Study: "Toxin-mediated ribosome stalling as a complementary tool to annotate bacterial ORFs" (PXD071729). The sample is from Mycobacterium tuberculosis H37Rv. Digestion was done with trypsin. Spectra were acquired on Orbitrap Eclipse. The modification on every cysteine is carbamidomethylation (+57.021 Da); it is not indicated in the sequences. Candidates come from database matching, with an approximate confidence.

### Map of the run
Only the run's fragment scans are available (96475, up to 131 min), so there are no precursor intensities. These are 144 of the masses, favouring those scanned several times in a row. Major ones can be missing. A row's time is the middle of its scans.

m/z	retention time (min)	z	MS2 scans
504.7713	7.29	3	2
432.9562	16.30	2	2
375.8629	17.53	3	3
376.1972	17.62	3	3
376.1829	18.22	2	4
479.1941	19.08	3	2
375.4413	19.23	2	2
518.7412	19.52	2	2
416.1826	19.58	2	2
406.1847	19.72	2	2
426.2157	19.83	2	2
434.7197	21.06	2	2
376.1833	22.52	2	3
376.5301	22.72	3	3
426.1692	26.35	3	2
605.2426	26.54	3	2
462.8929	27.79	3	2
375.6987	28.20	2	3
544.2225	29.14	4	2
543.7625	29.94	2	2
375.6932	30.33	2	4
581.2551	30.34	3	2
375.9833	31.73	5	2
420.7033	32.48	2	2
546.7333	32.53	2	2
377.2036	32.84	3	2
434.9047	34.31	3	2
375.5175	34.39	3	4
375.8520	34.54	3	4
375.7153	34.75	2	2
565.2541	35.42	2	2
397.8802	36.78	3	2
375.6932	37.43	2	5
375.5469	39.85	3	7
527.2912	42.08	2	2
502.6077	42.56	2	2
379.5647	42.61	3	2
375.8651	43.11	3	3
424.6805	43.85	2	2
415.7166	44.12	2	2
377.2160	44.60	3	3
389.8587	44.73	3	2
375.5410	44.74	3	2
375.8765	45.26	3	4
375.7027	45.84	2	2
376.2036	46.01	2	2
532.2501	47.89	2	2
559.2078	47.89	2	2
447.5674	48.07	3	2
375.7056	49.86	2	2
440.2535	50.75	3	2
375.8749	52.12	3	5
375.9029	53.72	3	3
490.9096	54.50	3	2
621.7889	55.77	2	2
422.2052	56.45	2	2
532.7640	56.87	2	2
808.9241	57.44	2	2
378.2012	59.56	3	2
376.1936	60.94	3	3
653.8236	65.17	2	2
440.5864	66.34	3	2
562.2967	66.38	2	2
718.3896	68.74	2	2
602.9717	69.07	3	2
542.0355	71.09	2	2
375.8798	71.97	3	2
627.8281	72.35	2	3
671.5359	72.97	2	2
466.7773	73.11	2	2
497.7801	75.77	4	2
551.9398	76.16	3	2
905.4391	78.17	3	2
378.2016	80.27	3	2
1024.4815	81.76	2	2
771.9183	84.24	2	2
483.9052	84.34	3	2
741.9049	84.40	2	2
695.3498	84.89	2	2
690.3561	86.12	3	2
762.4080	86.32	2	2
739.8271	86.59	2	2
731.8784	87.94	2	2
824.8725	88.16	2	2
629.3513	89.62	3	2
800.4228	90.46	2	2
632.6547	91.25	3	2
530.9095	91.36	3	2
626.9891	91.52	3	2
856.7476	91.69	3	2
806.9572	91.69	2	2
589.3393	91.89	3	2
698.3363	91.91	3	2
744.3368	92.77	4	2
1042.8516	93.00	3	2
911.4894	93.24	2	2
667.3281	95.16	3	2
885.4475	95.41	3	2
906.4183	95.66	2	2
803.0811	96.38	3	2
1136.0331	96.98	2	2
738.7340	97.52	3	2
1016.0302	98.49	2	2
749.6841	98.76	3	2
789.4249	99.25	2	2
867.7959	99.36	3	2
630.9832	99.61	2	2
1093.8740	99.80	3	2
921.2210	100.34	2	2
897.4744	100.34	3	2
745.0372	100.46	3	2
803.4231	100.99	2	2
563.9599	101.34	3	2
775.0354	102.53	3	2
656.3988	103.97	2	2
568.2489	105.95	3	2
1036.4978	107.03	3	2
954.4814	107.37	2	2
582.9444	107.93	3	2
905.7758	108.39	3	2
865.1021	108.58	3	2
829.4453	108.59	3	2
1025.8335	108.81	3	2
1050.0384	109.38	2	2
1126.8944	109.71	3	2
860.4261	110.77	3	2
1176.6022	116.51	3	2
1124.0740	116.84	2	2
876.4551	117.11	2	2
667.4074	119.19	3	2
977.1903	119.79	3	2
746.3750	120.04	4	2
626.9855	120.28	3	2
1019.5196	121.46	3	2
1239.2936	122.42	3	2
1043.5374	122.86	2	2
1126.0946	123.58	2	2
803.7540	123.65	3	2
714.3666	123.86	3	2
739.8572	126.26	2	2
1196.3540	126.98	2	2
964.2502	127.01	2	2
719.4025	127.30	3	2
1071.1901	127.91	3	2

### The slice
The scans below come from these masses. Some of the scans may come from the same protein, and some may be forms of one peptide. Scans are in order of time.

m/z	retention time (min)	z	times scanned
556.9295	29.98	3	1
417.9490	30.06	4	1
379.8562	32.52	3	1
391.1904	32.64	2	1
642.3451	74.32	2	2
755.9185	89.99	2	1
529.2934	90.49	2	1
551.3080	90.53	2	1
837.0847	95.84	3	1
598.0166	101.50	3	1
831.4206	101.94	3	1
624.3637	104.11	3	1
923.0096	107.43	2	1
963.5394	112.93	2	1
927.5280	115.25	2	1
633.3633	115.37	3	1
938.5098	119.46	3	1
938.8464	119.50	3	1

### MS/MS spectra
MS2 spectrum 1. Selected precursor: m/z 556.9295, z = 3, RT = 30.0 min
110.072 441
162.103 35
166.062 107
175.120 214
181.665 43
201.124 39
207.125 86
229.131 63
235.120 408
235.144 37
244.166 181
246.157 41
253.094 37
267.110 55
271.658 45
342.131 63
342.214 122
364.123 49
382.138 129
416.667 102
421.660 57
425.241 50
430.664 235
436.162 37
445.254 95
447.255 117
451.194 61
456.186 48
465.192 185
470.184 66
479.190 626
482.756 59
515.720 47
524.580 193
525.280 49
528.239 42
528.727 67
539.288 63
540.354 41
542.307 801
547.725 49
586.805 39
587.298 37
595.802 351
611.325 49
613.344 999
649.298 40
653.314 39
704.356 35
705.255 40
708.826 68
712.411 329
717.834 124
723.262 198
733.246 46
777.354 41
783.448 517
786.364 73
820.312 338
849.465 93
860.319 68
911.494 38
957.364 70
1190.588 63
ID: PHEDPEDHVAPAAQR
Certainty: very high, 98%
Protein: UPF0301 protein Rv0038 (Rv0038, P9WFK5)
Ions assigned: imm. H 110.072, y1 175.120, a2 207.125, b2 235.120, internal DH 253.094, internal HE 267.110, y5++ 271.658, internal EDP 342.131, internal HED 382.138, y8++ 425.241, y4 445.254, a4 451.194, b8-H2O++ 470.184, b4 479.190, y9++ 482.756, y14+++ 524.580, y5-NH3 525.280, b9++ 528.727, y5 542.307, y11++ 595.802, y6 613.344, internal PEDHVA 649.298, y12++ 653.314, y13-H2O++ 708.826, y7 712.411, y13++ 717.834, y14-H2O++ 777.354, y14++ 786.364, b7 820.312, y8 849.465, b8 957.364, y11 1190.588

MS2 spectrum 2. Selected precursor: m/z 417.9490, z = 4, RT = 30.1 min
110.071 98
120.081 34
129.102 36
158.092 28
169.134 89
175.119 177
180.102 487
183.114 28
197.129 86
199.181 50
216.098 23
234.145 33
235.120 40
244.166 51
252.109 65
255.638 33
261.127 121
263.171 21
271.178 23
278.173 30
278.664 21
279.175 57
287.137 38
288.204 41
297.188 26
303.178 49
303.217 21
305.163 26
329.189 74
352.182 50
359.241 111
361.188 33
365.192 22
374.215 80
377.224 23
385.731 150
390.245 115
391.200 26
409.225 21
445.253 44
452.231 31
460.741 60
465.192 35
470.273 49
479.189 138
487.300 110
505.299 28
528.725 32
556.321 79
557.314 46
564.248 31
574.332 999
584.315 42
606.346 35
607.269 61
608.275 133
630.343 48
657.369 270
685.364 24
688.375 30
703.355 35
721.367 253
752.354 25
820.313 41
Same neutral mass as scan 1, at another charge and at about the same time. The peaks in common include that scan's b2, b4, b7, b9++, y1 and y4.
ID: PHEDPEDHVAPAAQR
Certainty: high, 90%
Protein: UPF0301 protein Rv0038 (Rv0038, P9WFK5)
Ions assigned: imm. H 110.071, y1-NH3 158.092, y1 175.119, b2 235.120, y2 303.178, y3 374.215, y4 445.253, b4 479.189, b9++ 528.725, b10++ 564.248, b7 820.313

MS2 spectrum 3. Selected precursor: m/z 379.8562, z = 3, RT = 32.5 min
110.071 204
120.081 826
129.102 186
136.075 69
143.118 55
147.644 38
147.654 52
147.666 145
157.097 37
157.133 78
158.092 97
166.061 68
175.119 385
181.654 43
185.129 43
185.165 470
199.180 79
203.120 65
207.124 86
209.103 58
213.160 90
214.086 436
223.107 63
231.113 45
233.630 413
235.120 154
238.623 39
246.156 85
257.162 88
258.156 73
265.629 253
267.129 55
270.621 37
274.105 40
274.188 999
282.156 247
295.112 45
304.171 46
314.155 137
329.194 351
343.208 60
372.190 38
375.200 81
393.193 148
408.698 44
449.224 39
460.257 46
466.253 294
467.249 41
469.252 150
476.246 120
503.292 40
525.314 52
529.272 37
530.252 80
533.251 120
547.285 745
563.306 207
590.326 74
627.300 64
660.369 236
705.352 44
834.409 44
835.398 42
ID: FGVEDSKEAR
Certainty: very high, 99%
Protein: ESX-5 secretion system ATPase EccB5 (eccB5, P9WNQ9)
Ions assigned: imm. F 120.081, y1-NH3 158.092, y1 175.119, y2 246.156, y3 375.200, y7-H2O++ 408.698, y4 503.292, y5 590.326, y6 705.352

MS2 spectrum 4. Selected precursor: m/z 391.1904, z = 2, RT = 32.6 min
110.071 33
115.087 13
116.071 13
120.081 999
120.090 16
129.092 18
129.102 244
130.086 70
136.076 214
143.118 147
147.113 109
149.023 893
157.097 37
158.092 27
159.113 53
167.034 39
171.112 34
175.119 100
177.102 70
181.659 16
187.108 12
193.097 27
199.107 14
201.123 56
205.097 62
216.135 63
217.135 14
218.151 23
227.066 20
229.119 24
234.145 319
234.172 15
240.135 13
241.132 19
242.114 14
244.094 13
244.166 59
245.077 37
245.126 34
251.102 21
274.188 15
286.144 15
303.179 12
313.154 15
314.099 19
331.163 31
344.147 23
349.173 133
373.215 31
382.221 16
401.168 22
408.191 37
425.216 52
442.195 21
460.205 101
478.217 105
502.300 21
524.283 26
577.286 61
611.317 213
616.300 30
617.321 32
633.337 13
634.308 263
Compared with scan 3, the neutral mass is about 356.18 Da lighter. Moved by the same mass: that scan's y4 to 147.113 (y1 here), y5 to 234.145 (y2 here), y6 to 349.173 (y3 here).
ID: FGVEDSK
Certainty: very high, 99%
Protein: ESX-5 secretion system ATPase EccB5 (eccB5, P9WNQ9)
Ions assigned: imm. F 120.081, y1-H2O 129.102, y1-NH3 130.086, y1 147.113, internal GV 157.097, a2 177.102, internal VE-CO 201.123, b2 205.097, y2-H2O 216.135, internal ED-H2O 227.066, internal VE 229.119, y2 234.145, internal ED 245.077, y3-H2O 331.163, internal VED 344.147, y3 349.173, internal GVED 401.168, y4-H2O 460.205, y4 478.217, y5 577.286, y6-H2O 616.300, y6 634.308

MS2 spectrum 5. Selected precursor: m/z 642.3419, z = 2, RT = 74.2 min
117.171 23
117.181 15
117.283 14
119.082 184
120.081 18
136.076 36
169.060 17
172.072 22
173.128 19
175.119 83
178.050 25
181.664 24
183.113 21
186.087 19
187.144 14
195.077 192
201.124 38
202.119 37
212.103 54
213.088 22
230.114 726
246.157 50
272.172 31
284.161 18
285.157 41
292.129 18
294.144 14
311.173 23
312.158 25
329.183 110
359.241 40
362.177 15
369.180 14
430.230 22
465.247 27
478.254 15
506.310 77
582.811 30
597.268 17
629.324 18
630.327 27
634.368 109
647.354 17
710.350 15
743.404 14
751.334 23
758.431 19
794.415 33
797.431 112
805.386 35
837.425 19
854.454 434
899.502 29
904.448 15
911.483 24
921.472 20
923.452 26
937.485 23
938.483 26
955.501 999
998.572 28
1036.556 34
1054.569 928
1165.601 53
ID: TQVTGYQFLAR
Certainty: very high, 99%
Protein: ESX-5 secretion system ATPase EccB5 (eccB5, P9WNQ9)
Ions assigned: imm. F 120.081, imm. Y 136.076, internal VT-CO 173.128, y1 175.119, internal VT-H2O 183.113, internal VT 201.124, a2 202.119, b2-H2O 212.103, b2-NH3 213.088, b2 230.114, y2 246.157, internal YQ 292.129, b3-H2O 311.173, b3-NH3 312.158, b3 329.183, y3 359.241, b4 430.230, y8++ 478.254, y4 506.310, y10-H2O++ 582.811, y5 634.368, y6 797.431, y7-NH3 837.425, y7 854.454, y8-H2O 937.485, y8-NH3 938.483, y8 955.501, y9-H2O 1036.556, y9 1054.569, y10-NH3 1165.601

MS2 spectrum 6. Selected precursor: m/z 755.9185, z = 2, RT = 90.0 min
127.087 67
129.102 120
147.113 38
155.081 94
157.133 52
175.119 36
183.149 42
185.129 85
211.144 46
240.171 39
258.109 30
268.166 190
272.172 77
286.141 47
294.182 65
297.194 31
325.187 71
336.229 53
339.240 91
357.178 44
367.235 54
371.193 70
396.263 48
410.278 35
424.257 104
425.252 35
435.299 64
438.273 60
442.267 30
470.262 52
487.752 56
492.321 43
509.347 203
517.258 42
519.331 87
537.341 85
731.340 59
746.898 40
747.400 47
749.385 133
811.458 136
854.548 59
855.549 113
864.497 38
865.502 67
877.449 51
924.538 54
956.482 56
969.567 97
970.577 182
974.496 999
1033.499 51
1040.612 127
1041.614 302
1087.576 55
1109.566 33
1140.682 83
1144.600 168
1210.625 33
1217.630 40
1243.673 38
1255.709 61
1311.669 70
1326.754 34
ID: GPLVGIPGAPSSFSPK
Certainty: very high, 99%
Protein: ESX-5 secretion system ATPase EccB5 (eccB5, P9WNQ9)
Ions assigned: a2 127.087, y1-H2O 129.102, y1 147.113, b2 155.081, internal PL-CO 183.149, internal PL 211.144, a3 240.171, b3 268.166, internal GIPG 325.187, a4 339.240, b4 367.235, a5 396.263, b5 424.257, y10++ 487.752, a6 509.347, b6-H2O 519.331, b6 537.341, parent-NH3++ 747.400, y7 749.385, y9 877.449, y10-H2O 956.482, y10 974.496, y11 1087.576, y12 1144.600, y13 1243.673
Probable second peptide in the scan: LAADVADVPTVVIAR, charge 2, m/z 755.44; its peaks: y1 175.119, b2 185.129, b4 371.193, b5 470.262, y8 854.548, y10 1040.612

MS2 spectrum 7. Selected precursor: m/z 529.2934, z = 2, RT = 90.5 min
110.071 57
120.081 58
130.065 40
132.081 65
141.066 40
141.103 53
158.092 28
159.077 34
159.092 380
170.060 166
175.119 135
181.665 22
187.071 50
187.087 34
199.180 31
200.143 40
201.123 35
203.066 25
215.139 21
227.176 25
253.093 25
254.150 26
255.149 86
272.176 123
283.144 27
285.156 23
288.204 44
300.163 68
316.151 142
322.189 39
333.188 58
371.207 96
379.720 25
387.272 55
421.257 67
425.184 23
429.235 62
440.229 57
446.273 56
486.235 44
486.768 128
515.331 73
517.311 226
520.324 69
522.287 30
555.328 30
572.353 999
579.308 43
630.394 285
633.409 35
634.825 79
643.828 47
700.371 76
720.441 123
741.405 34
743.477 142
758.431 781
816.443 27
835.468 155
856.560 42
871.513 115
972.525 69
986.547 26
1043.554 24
ID: ADLWGQVLR
Certainty: very high, 99%
Protein: UPF0301 protein Rv0038 (Rv0038, P9WFK5)
Ions assigned: y1-NH3 158.092, a2 159.077, imm. W 159.092, y1 175.119, b2 187.071, internal GQV 285.156, y2 288.204, y6-NH3++ 371.207, y6++ 379.720, y3 387.272, b4 486.235, y4 515.331, y5-NH3 555.328, y5 572.353, y6-NH3 741.405, y6 758.431, y7 871.513, y8 986.547
Probable second peptide in the scan: SDLLIALGTR, charge 2, m/z 529.81; its peaks: b2 203.066, b3 316.151, y3 333.188, b4 429.235, y4 446.273, y5 517.311, y6 630.394, y7 743.477, y8 856.560

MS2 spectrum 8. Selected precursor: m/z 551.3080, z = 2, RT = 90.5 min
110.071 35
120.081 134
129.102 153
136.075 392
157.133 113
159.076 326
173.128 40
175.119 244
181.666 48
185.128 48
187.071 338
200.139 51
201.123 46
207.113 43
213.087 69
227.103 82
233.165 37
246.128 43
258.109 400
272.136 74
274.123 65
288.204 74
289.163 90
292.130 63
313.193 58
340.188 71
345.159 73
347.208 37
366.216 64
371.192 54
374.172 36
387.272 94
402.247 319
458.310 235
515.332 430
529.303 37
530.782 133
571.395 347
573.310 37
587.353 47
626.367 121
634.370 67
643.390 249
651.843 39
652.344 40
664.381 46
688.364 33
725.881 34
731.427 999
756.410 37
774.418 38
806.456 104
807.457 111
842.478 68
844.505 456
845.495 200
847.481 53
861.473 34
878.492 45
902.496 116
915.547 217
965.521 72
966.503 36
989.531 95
ID: DAALCLAVLR
Certainty: very high, 99%
Protein: UPF0301 protein Rv0038 (Rv0038, P9WFK5)
Ions assigned: internal AL-CO 157.133, a2 159.076, y1 175.119, internal AL 185.128, b2 187.071, internal LC-CO 246.128, b3 258.109, internal LC 274.123, y2 288.204, internal ALC 345.159, y6++ 366.216, b4 371.192, y3 387.272, y4 458.310, y5 571.395, y6 731.427, y7 844.505, y8 915.547
Probable second peptide in the scan: AKFPELSAYQIINR, charge 3, m/z 550.64; its peaks: b2 200.139, y2 289.163, b3 347.208, y3 402.247, y4 515.332, y5 643.390, y6 806.456

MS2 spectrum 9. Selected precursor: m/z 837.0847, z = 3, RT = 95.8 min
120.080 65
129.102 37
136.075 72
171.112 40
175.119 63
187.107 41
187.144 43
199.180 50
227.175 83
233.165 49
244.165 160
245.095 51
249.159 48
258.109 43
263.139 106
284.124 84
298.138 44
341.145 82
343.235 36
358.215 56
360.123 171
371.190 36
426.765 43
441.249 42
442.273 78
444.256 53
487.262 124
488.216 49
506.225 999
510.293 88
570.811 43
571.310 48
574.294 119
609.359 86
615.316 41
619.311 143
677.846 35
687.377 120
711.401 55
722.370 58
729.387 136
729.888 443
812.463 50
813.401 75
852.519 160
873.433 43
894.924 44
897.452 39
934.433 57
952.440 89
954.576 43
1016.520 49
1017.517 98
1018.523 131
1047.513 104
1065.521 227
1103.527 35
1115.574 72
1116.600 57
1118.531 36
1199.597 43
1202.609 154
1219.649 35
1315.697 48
ID: ADALVEHDTLPM[+15.9949]DMTPAELVVPK at M+1
Certainty: low, 45%
Runners-up: ADALVEHDTLPMDM[+15.9949]TPAELVVPK at M+1 (low, 45%)
Protein: ESX-5 secretion system ATPase EccB5 (eccB5, P9WNQ9)
Ions assigned, taking the likeliest candidate: y1-H2O 129.102, y2 244.165, b3 258.109, y3 343.235, b4 371.190, y8++ 426.765, y13++ 722.370, y8 852.519, b9-H2O 934.433, b9 952.440, b10-H2O 1047.513, b10 1065.521

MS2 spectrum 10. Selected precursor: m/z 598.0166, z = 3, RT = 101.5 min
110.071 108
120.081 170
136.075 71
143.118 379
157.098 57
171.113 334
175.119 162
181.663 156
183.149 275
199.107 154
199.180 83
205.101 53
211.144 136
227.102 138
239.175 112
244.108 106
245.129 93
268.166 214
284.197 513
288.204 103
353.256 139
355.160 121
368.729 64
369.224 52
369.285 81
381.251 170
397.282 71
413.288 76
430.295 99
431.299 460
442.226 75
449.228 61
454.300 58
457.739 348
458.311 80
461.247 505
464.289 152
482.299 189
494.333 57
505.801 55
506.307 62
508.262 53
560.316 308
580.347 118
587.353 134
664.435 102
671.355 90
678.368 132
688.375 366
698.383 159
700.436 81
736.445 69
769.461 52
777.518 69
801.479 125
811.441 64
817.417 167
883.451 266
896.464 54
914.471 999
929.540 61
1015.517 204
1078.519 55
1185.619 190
ID: AVLLPLGLTPEQVSQAR
Certainty: very high, 99%
Protein: ESX-5 secretion system ATPase EccB5 (eccB5, P9WNQ9)
Ions assigned: a2 143.118, b2 171.113, y1 175.119, internal LP-CO 183.149, internal TP 199.107, internal LP 211.144, internal PE 227.102, internal PLG 268.166, b3 284.197, internal PEQ 355.160, a4 369.285, internal LPLG 381.251, b4 397.282, y8-NH3++ 449.228, y8++ 457.739, y4 461.247, internal PLGLT 482.299, b5 494.333, y9++ 508.262, y5 560.316, b7 664.435, y6 688.375, y13++ 698.383, b8 777.518, y7 817.417, y8-H2O 896.464, y8 914.471, y9 1015.517, y11 1185.619

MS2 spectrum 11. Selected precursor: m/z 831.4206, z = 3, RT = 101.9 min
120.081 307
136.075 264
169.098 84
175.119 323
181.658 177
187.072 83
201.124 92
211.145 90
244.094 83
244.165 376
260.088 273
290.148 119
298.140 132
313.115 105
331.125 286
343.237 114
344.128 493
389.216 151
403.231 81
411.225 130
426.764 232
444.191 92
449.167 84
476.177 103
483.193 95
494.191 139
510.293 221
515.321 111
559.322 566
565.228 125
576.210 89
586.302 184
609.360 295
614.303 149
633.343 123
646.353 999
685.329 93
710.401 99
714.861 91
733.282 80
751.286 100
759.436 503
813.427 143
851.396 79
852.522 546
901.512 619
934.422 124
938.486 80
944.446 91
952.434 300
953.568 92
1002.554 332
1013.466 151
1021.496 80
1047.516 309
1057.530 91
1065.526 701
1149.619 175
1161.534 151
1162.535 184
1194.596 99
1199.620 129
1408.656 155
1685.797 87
ID: ADALVEHDTLPMDMTPAELVVPK
Certainty: high, 90%
Protein: ESX-5 secretion system ATPase EccB5 (eccB5, P9WNQ9)
Ions assigned: b2 187.072, y2 244.165, internal PAE 298.140, y3 343.237, internal PMD 344.128, internal PAEL 411.225, y8++ 426.764, internal PAELV 510.293, internal PAELVV 609.360, b8 851.396, y8 852.522, b9-H2O 934.422, y17-H2O++ 938.486, b9 952.434, y9 953.568, b10-H2O 1047.516, b10 1065.526, y11 1199.620, b13 1408.656
Probable second peptide in the scan: SDGAYADASNQDM[+15.9949]FTAALSGLVDR, charge 3, m/z 831.04; its peaks: y1 175.119, b3 260.088, y2 290.148, b4 331.125, y3 389.216, b5 494.191, y5 559.322, b6 565.228, y6 646.353, y7 759.436, y9 901.512

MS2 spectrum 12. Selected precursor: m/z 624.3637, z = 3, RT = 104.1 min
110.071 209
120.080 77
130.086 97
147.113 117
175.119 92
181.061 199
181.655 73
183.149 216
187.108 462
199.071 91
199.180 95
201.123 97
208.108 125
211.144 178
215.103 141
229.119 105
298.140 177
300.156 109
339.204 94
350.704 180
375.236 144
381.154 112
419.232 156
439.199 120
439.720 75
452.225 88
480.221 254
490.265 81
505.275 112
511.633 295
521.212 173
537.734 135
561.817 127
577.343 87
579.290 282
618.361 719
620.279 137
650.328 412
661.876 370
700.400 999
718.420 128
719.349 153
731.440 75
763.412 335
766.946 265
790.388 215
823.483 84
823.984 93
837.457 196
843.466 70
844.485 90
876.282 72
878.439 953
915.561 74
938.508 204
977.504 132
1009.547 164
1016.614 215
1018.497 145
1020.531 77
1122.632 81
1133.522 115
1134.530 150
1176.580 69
ID: QPLPLSLLATHPIDLSR
Certainty: very high, 99%
Protein: UPF0301 protein Rv0038 (Rv0038, P9WFK5)
Ions assigned: imm. H 110.071, y1 175.119, internal PL-CO 183.149, internal LS 201.123, b2-H2O 208.108, internal PL 211.144, internal ID 229.119, b3 339.204, y6++ 350.704, y3 375.236, y7++ 419.232, y4 490.265, y9++ 505.275, y14+++ 511.633, y10++ 561.817, b11-H2O++ 577.343, y11++ 618.361, y12++ 661.876, y6 700.400, y13++ 718.420, b7-H2O 731.440, y14++ 766.946, y15++ 823.483, y15++ isotope 823.984, y7 837.457, b9-H2O 915.561, y8 938.508, y9 1009.547, b10-H2O 1016.614, y10 1122.632

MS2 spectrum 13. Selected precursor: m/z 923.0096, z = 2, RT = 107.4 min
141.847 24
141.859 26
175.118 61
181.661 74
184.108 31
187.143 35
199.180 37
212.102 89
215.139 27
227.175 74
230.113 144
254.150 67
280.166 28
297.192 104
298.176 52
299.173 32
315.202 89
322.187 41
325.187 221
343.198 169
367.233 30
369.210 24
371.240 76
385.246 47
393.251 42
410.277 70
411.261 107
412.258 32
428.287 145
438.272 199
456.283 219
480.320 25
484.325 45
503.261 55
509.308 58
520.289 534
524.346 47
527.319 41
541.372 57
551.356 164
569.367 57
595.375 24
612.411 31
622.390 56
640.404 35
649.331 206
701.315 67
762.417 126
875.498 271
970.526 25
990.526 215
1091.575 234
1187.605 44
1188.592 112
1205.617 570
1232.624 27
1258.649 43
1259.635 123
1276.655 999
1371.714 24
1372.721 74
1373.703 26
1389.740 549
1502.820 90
ID: AGTLLLANTDLLEPTFR
Certainty: very high, 99%
Protein: UPF0301 protein Rv0038 (Rv0038, P9WFK5)
Ions assigned: y1 175.118, internal TL-CO 187.143, internal LL-CO 199.180, b3-H2O 212.102, internal TL 215.139, internal LL 227.175, b3 230.113, internal LAN 299.173, a4 315.202, y2 322.187, b4-H2O 325.187, b4 343.198, internal GTLL 385.246, internal LLAN 412.258, a5 428.287, b5-H2O 438.272, b5 456.283, y4-NH3 503.261, y4 520.289, a6 541.372, b6-H2O 551.356, b6 569.367, a7 612.411, b7-H2O 622.390, b7 640.404, y5 649.331, y6 762.417, y7 875.498, b10 970.526, y8 990.526, y9 1091.575, y10-H2O 1187.605, y10-NH3 1188.592, y10 1205.617, y11-H2O 1258.649, y11-NH3 1259.635, y11 1276.655, y12-NH3 1372.721, y12 1389.740, y13 1502.820

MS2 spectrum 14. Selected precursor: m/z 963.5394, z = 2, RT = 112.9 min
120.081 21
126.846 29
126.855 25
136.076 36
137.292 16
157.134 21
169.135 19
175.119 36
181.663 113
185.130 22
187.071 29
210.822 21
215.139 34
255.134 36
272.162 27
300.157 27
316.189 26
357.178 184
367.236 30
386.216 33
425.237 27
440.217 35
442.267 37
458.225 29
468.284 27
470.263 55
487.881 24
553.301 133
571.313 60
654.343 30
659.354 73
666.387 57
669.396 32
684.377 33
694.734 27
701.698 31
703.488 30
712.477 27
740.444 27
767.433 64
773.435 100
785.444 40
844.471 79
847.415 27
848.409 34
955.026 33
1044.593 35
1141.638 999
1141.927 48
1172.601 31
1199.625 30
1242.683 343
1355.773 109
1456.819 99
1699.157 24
ID: DALGLTLTPSLAPW[+31.9898]VALR
Certainty: high, 85%
Runners-up: other (very low, 15%)
Protein: ESX-5 secretion system ATPase EccB5 (eccB5, P9WNQ9)
Ions assigned: internal AL-CO 157.134, y1 175.119, internal AL 185.130, b2 187.071, internal LT 215.139, a3 272.162, b3 300.157, internal TLT 316.189, b4 357.178, a5 442.267, b5 470.263, b6-H2O 553.301, b6 571.313, y5-NH3 659.354, b7-H2O 666.387, b8-H2O 767.433, y6 773.435, b8 785.444, y7 844.471, parent-NH3++ 955.026, y9 1044.593, y10 1141.638, y11 1242.683, y12 1355.773, y13 1456.819

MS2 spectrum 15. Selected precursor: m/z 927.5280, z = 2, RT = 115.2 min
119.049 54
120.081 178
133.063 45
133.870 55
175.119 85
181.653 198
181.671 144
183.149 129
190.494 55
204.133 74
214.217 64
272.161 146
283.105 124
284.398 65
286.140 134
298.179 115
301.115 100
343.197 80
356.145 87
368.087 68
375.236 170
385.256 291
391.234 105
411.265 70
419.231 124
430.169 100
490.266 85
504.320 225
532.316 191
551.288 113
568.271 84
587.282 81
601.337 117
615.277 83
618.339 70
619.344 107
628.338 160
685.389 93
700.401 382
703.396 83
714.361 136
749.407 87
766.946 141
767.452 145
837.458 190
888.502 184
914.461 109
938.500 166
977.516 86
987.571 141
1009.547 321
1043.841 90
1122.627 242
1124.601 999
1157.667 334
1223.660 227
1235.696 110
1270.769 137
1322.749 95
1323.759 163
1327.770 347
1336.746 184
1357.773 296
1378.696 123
Compared with scan 12, the neutral mass is about 17.03 Da lighter. Shared peaks include scan 12's y3, y4, y6, y7, y8, y9, y10 and y14++.
ID: [-17.0265]-QPLPLSLLATHPIDLSR
Certainty: very high, 99%
Protein: UPF0301 protein Rv0038 (Rv0038, P9WFK5)
Ions assigned: y1 175.119, internal PLS 298.179, y3 375.236, a4 391.234, b4 419.231, y4 490.266, a5 504.320, b5 532.316, b6-H2O 601.337, b6 619.344, y6 700.401, y14++ 766.946, y14++ isotope 767.452, y7 837.458, y8 938.500, y9 1009.547, y10 1122.627, y11 1235.696, y12 1322.749

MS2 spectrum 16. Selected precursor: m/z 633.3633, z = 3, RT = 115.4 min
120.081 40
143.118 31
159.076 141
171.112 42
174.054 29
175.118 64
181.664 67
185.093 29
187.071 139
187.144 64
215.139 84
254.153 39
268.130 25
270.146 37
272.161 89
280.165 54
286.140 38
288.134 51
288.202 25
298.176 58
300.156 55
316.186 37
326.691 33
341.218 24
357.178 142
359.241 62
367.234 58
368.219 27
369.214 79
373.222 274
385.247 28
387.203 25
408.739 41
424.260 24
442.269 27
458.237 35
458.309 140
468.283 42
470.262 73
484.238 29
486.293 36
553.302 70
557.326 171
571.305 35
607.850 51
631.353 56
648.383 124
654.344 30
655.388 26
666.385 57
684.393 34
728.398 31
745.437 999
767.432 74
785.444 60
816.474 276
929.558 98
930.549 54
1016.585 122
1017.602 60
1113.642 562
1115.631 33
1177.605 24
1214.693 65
Compared with scan 14, this peptide measures about 28.00 Da lighter. Shared peaks include scan 14's b2, b3, b4, b5, b6, b8 and y1. Shifted by that mass: that scan's y6 to 745.437, y7 to 816.474, y9 to 1016.585, y10 to 1113.642, y11 to 1214.693.
ID: DALGLTLTPSLAPW[+3.9949]VALR
Certainty: high, 90%
Protein: ESX-5 secretion system ATPase EccB5 (eccB5, P9WNQ9)
Ions assigned: internal LG-CO 143.118, a2 159.076, internal LG 171.112, y1 175.118, internal PS 185.093, b2 187.071, internal LT-CO 187.144, internal LT 215.139, internal TPS-H2O 268.130, a3 272.161, internal PSL-H2O 280.165, internal TPS 286.140, internal PW[+3.9949] 288.134, y2 288.202, internal PSL 298.176, b3 300.156, internal TLT 316.186, b4 357.178, y3 359.241, internal PSLA 369.214, y6++ 373.222, internal LGLT 385.247, internal PW[+3.9949]V 387.203, y7++ 408.739, a5 442.269, internal APW[+3.9949]V 458.237, y4 458.309, b5 470.262, b6-H2O 553.302, y10++ 557.326, b6 571.305, y11++ 607.850, y5-NH3 631.353, y5 648.383, y12-H2O++ 655.388, b7-H2O 666.385, b7 684.393, y6 745.437, b8-H2O 767.432, b8 785.444, y7 816.474, y8 929.558, y9 1016.585, y10 1113.642, y11 1214.693

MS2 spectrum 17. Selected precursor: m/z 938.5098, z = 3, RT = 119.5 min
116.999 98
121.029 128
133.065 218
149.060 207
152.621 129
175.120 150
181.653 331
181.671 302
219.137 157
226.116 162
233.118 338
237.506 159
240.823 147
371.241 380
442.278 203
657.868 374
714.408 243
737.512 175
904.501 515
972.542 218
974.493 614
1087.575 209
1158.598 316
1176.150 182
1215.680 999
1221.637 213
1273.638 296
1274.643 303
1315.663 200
ID: TGQPRPPAVPLAELLDALDQTTSAPVR
Certainty: high, 90%
Protein: RecBCD enzyme subunit RecC (recC, P9WIQ5)
Ions assigned: y1 175.120, y3 371.241, y4 442.278, b13++ 657.868, b14++ 714.408, b9 904.501, y9 974.493, y10 1087.575, y23++ 1215.680, y12 1273.638, y12 isotope 1274.643

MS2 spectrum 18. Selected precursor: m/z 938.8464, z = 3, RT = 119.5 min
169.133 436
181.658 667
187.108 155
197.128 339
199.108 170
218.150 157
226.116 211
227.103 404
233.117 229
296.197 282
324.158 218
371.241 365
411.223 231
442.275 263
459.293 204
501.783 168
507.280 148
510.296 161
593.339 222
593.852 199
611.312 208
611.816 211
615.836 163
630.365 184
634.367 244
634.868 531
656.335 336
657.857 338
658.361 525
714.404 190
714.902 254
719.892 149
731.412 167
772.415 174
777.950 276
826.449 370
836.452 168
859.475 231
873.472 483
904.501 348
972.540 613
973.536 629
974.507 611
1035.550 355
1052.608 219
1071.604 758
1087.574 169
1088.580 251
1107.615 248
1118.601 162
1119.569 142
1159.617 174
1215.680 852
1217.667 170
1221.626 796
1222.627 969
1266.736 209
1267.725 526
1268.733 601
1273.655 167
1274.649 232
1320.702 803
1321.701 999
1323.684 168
ID: TGQPRPPAVPLAELLDALDQTTSAPVR at M+1
Certainty: very high, 99%
Protein: RecBCD enzyme subunit RecC (recC, P9WIQ5)
Ions assigned: y3 371.241, y4 442.275, b12++ 593.339, y6 630.365, b13++ 657.857, b13++ isotope 658.361, b14++ 714.404, b14++ isotope 714.902, y7 731.412, y8 859.475, b9 904.501, y9 974.507, y10 1087.574, y10 isotope 1088.580, y23++ 1215.680, y12 1273.655, y12 isotope 1274.649
Probable second peptide in the scan: VSVWELLHAADVPEPVVVDEAVQLAK, charge 3, m/z 938.51; its peaks: b2 187.108, y2 218.150, y4 459.293, y8 873.472, y9 972.540, y10 1071.604, b11 1221.626, y12 1267.725, b12 1320.702

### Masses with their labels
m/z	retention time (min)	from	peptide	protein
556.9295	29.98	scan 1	PHEDPEDHVAPAAQR	Rv0038
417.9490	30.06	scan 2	PHEDPEDHVAPAAQR	Rv0038
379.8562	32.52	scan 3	FGVEDSKEAR	eccB5
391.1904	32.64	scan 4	FGVEDSK	eccB5
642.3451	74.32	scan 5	TQVTGYQFLAR	eccB5
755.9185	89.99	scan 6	GPLVGIPGAPSSFSPK	eccB5
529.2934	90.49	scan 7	ADLWGQVLR	Rv0038
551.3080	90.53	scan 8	DAALCLAVLR	Rv0038
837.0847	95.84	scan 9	ADALVEHDTLPM[+15.9949]DMTPAELVVPK at M+1 (site uncertain)	eccB5
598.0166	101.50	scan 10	AVLLPLGLTPEQVSQAR	eccB5
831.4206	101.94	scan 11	ADALVEHDTLPMDMTPAELVVPK	eccB5
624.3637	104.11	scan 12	QPLPLSLLATHPIDLSR	Rv0038
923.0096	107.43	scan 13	AGTLLLANTDLLEPTFR	Rv0038
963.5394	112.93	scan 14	DALGLTLTPSLAPW[+31.9898]VALR	eccB5
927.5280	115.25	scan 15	[-17.0265]-QPLPLSLLATHPIDLSR	Rv0038
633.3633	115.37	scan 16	DALGLTLTPSLAPW[+3.9949]VALR	eccB5
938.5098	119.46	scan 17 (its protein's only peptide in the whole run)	TGQPRPPAVPLAELLDALDQTTSAPVR	recC (rests on one peptide)
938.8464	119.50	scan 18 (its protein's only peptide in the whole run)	TGQPRPPAVPLAELLDALDQTTSAPVR at M+1	recC (rests on one peptide)

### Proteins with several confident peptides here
- Scans 1, 2, 7, 8, 12, 13 and 15: 5 peptides of UPF0301 protein Rv0038 (Rv0038, P9WFK5). These scans cover residues 4-18, 21-37, 90-99, 175-183 and 185-201 of its 202 residues.
- Scans 3, 4, 5, 6, 9, 10, 11, 14 and 16: 7 peptides of ESX-5 secretion system ATPase EccB5 (eccB5, P9WNQ9). These scans cover residues 21-31, 137-152, 226-242, 446-473 and 484-506 of its 506 residues.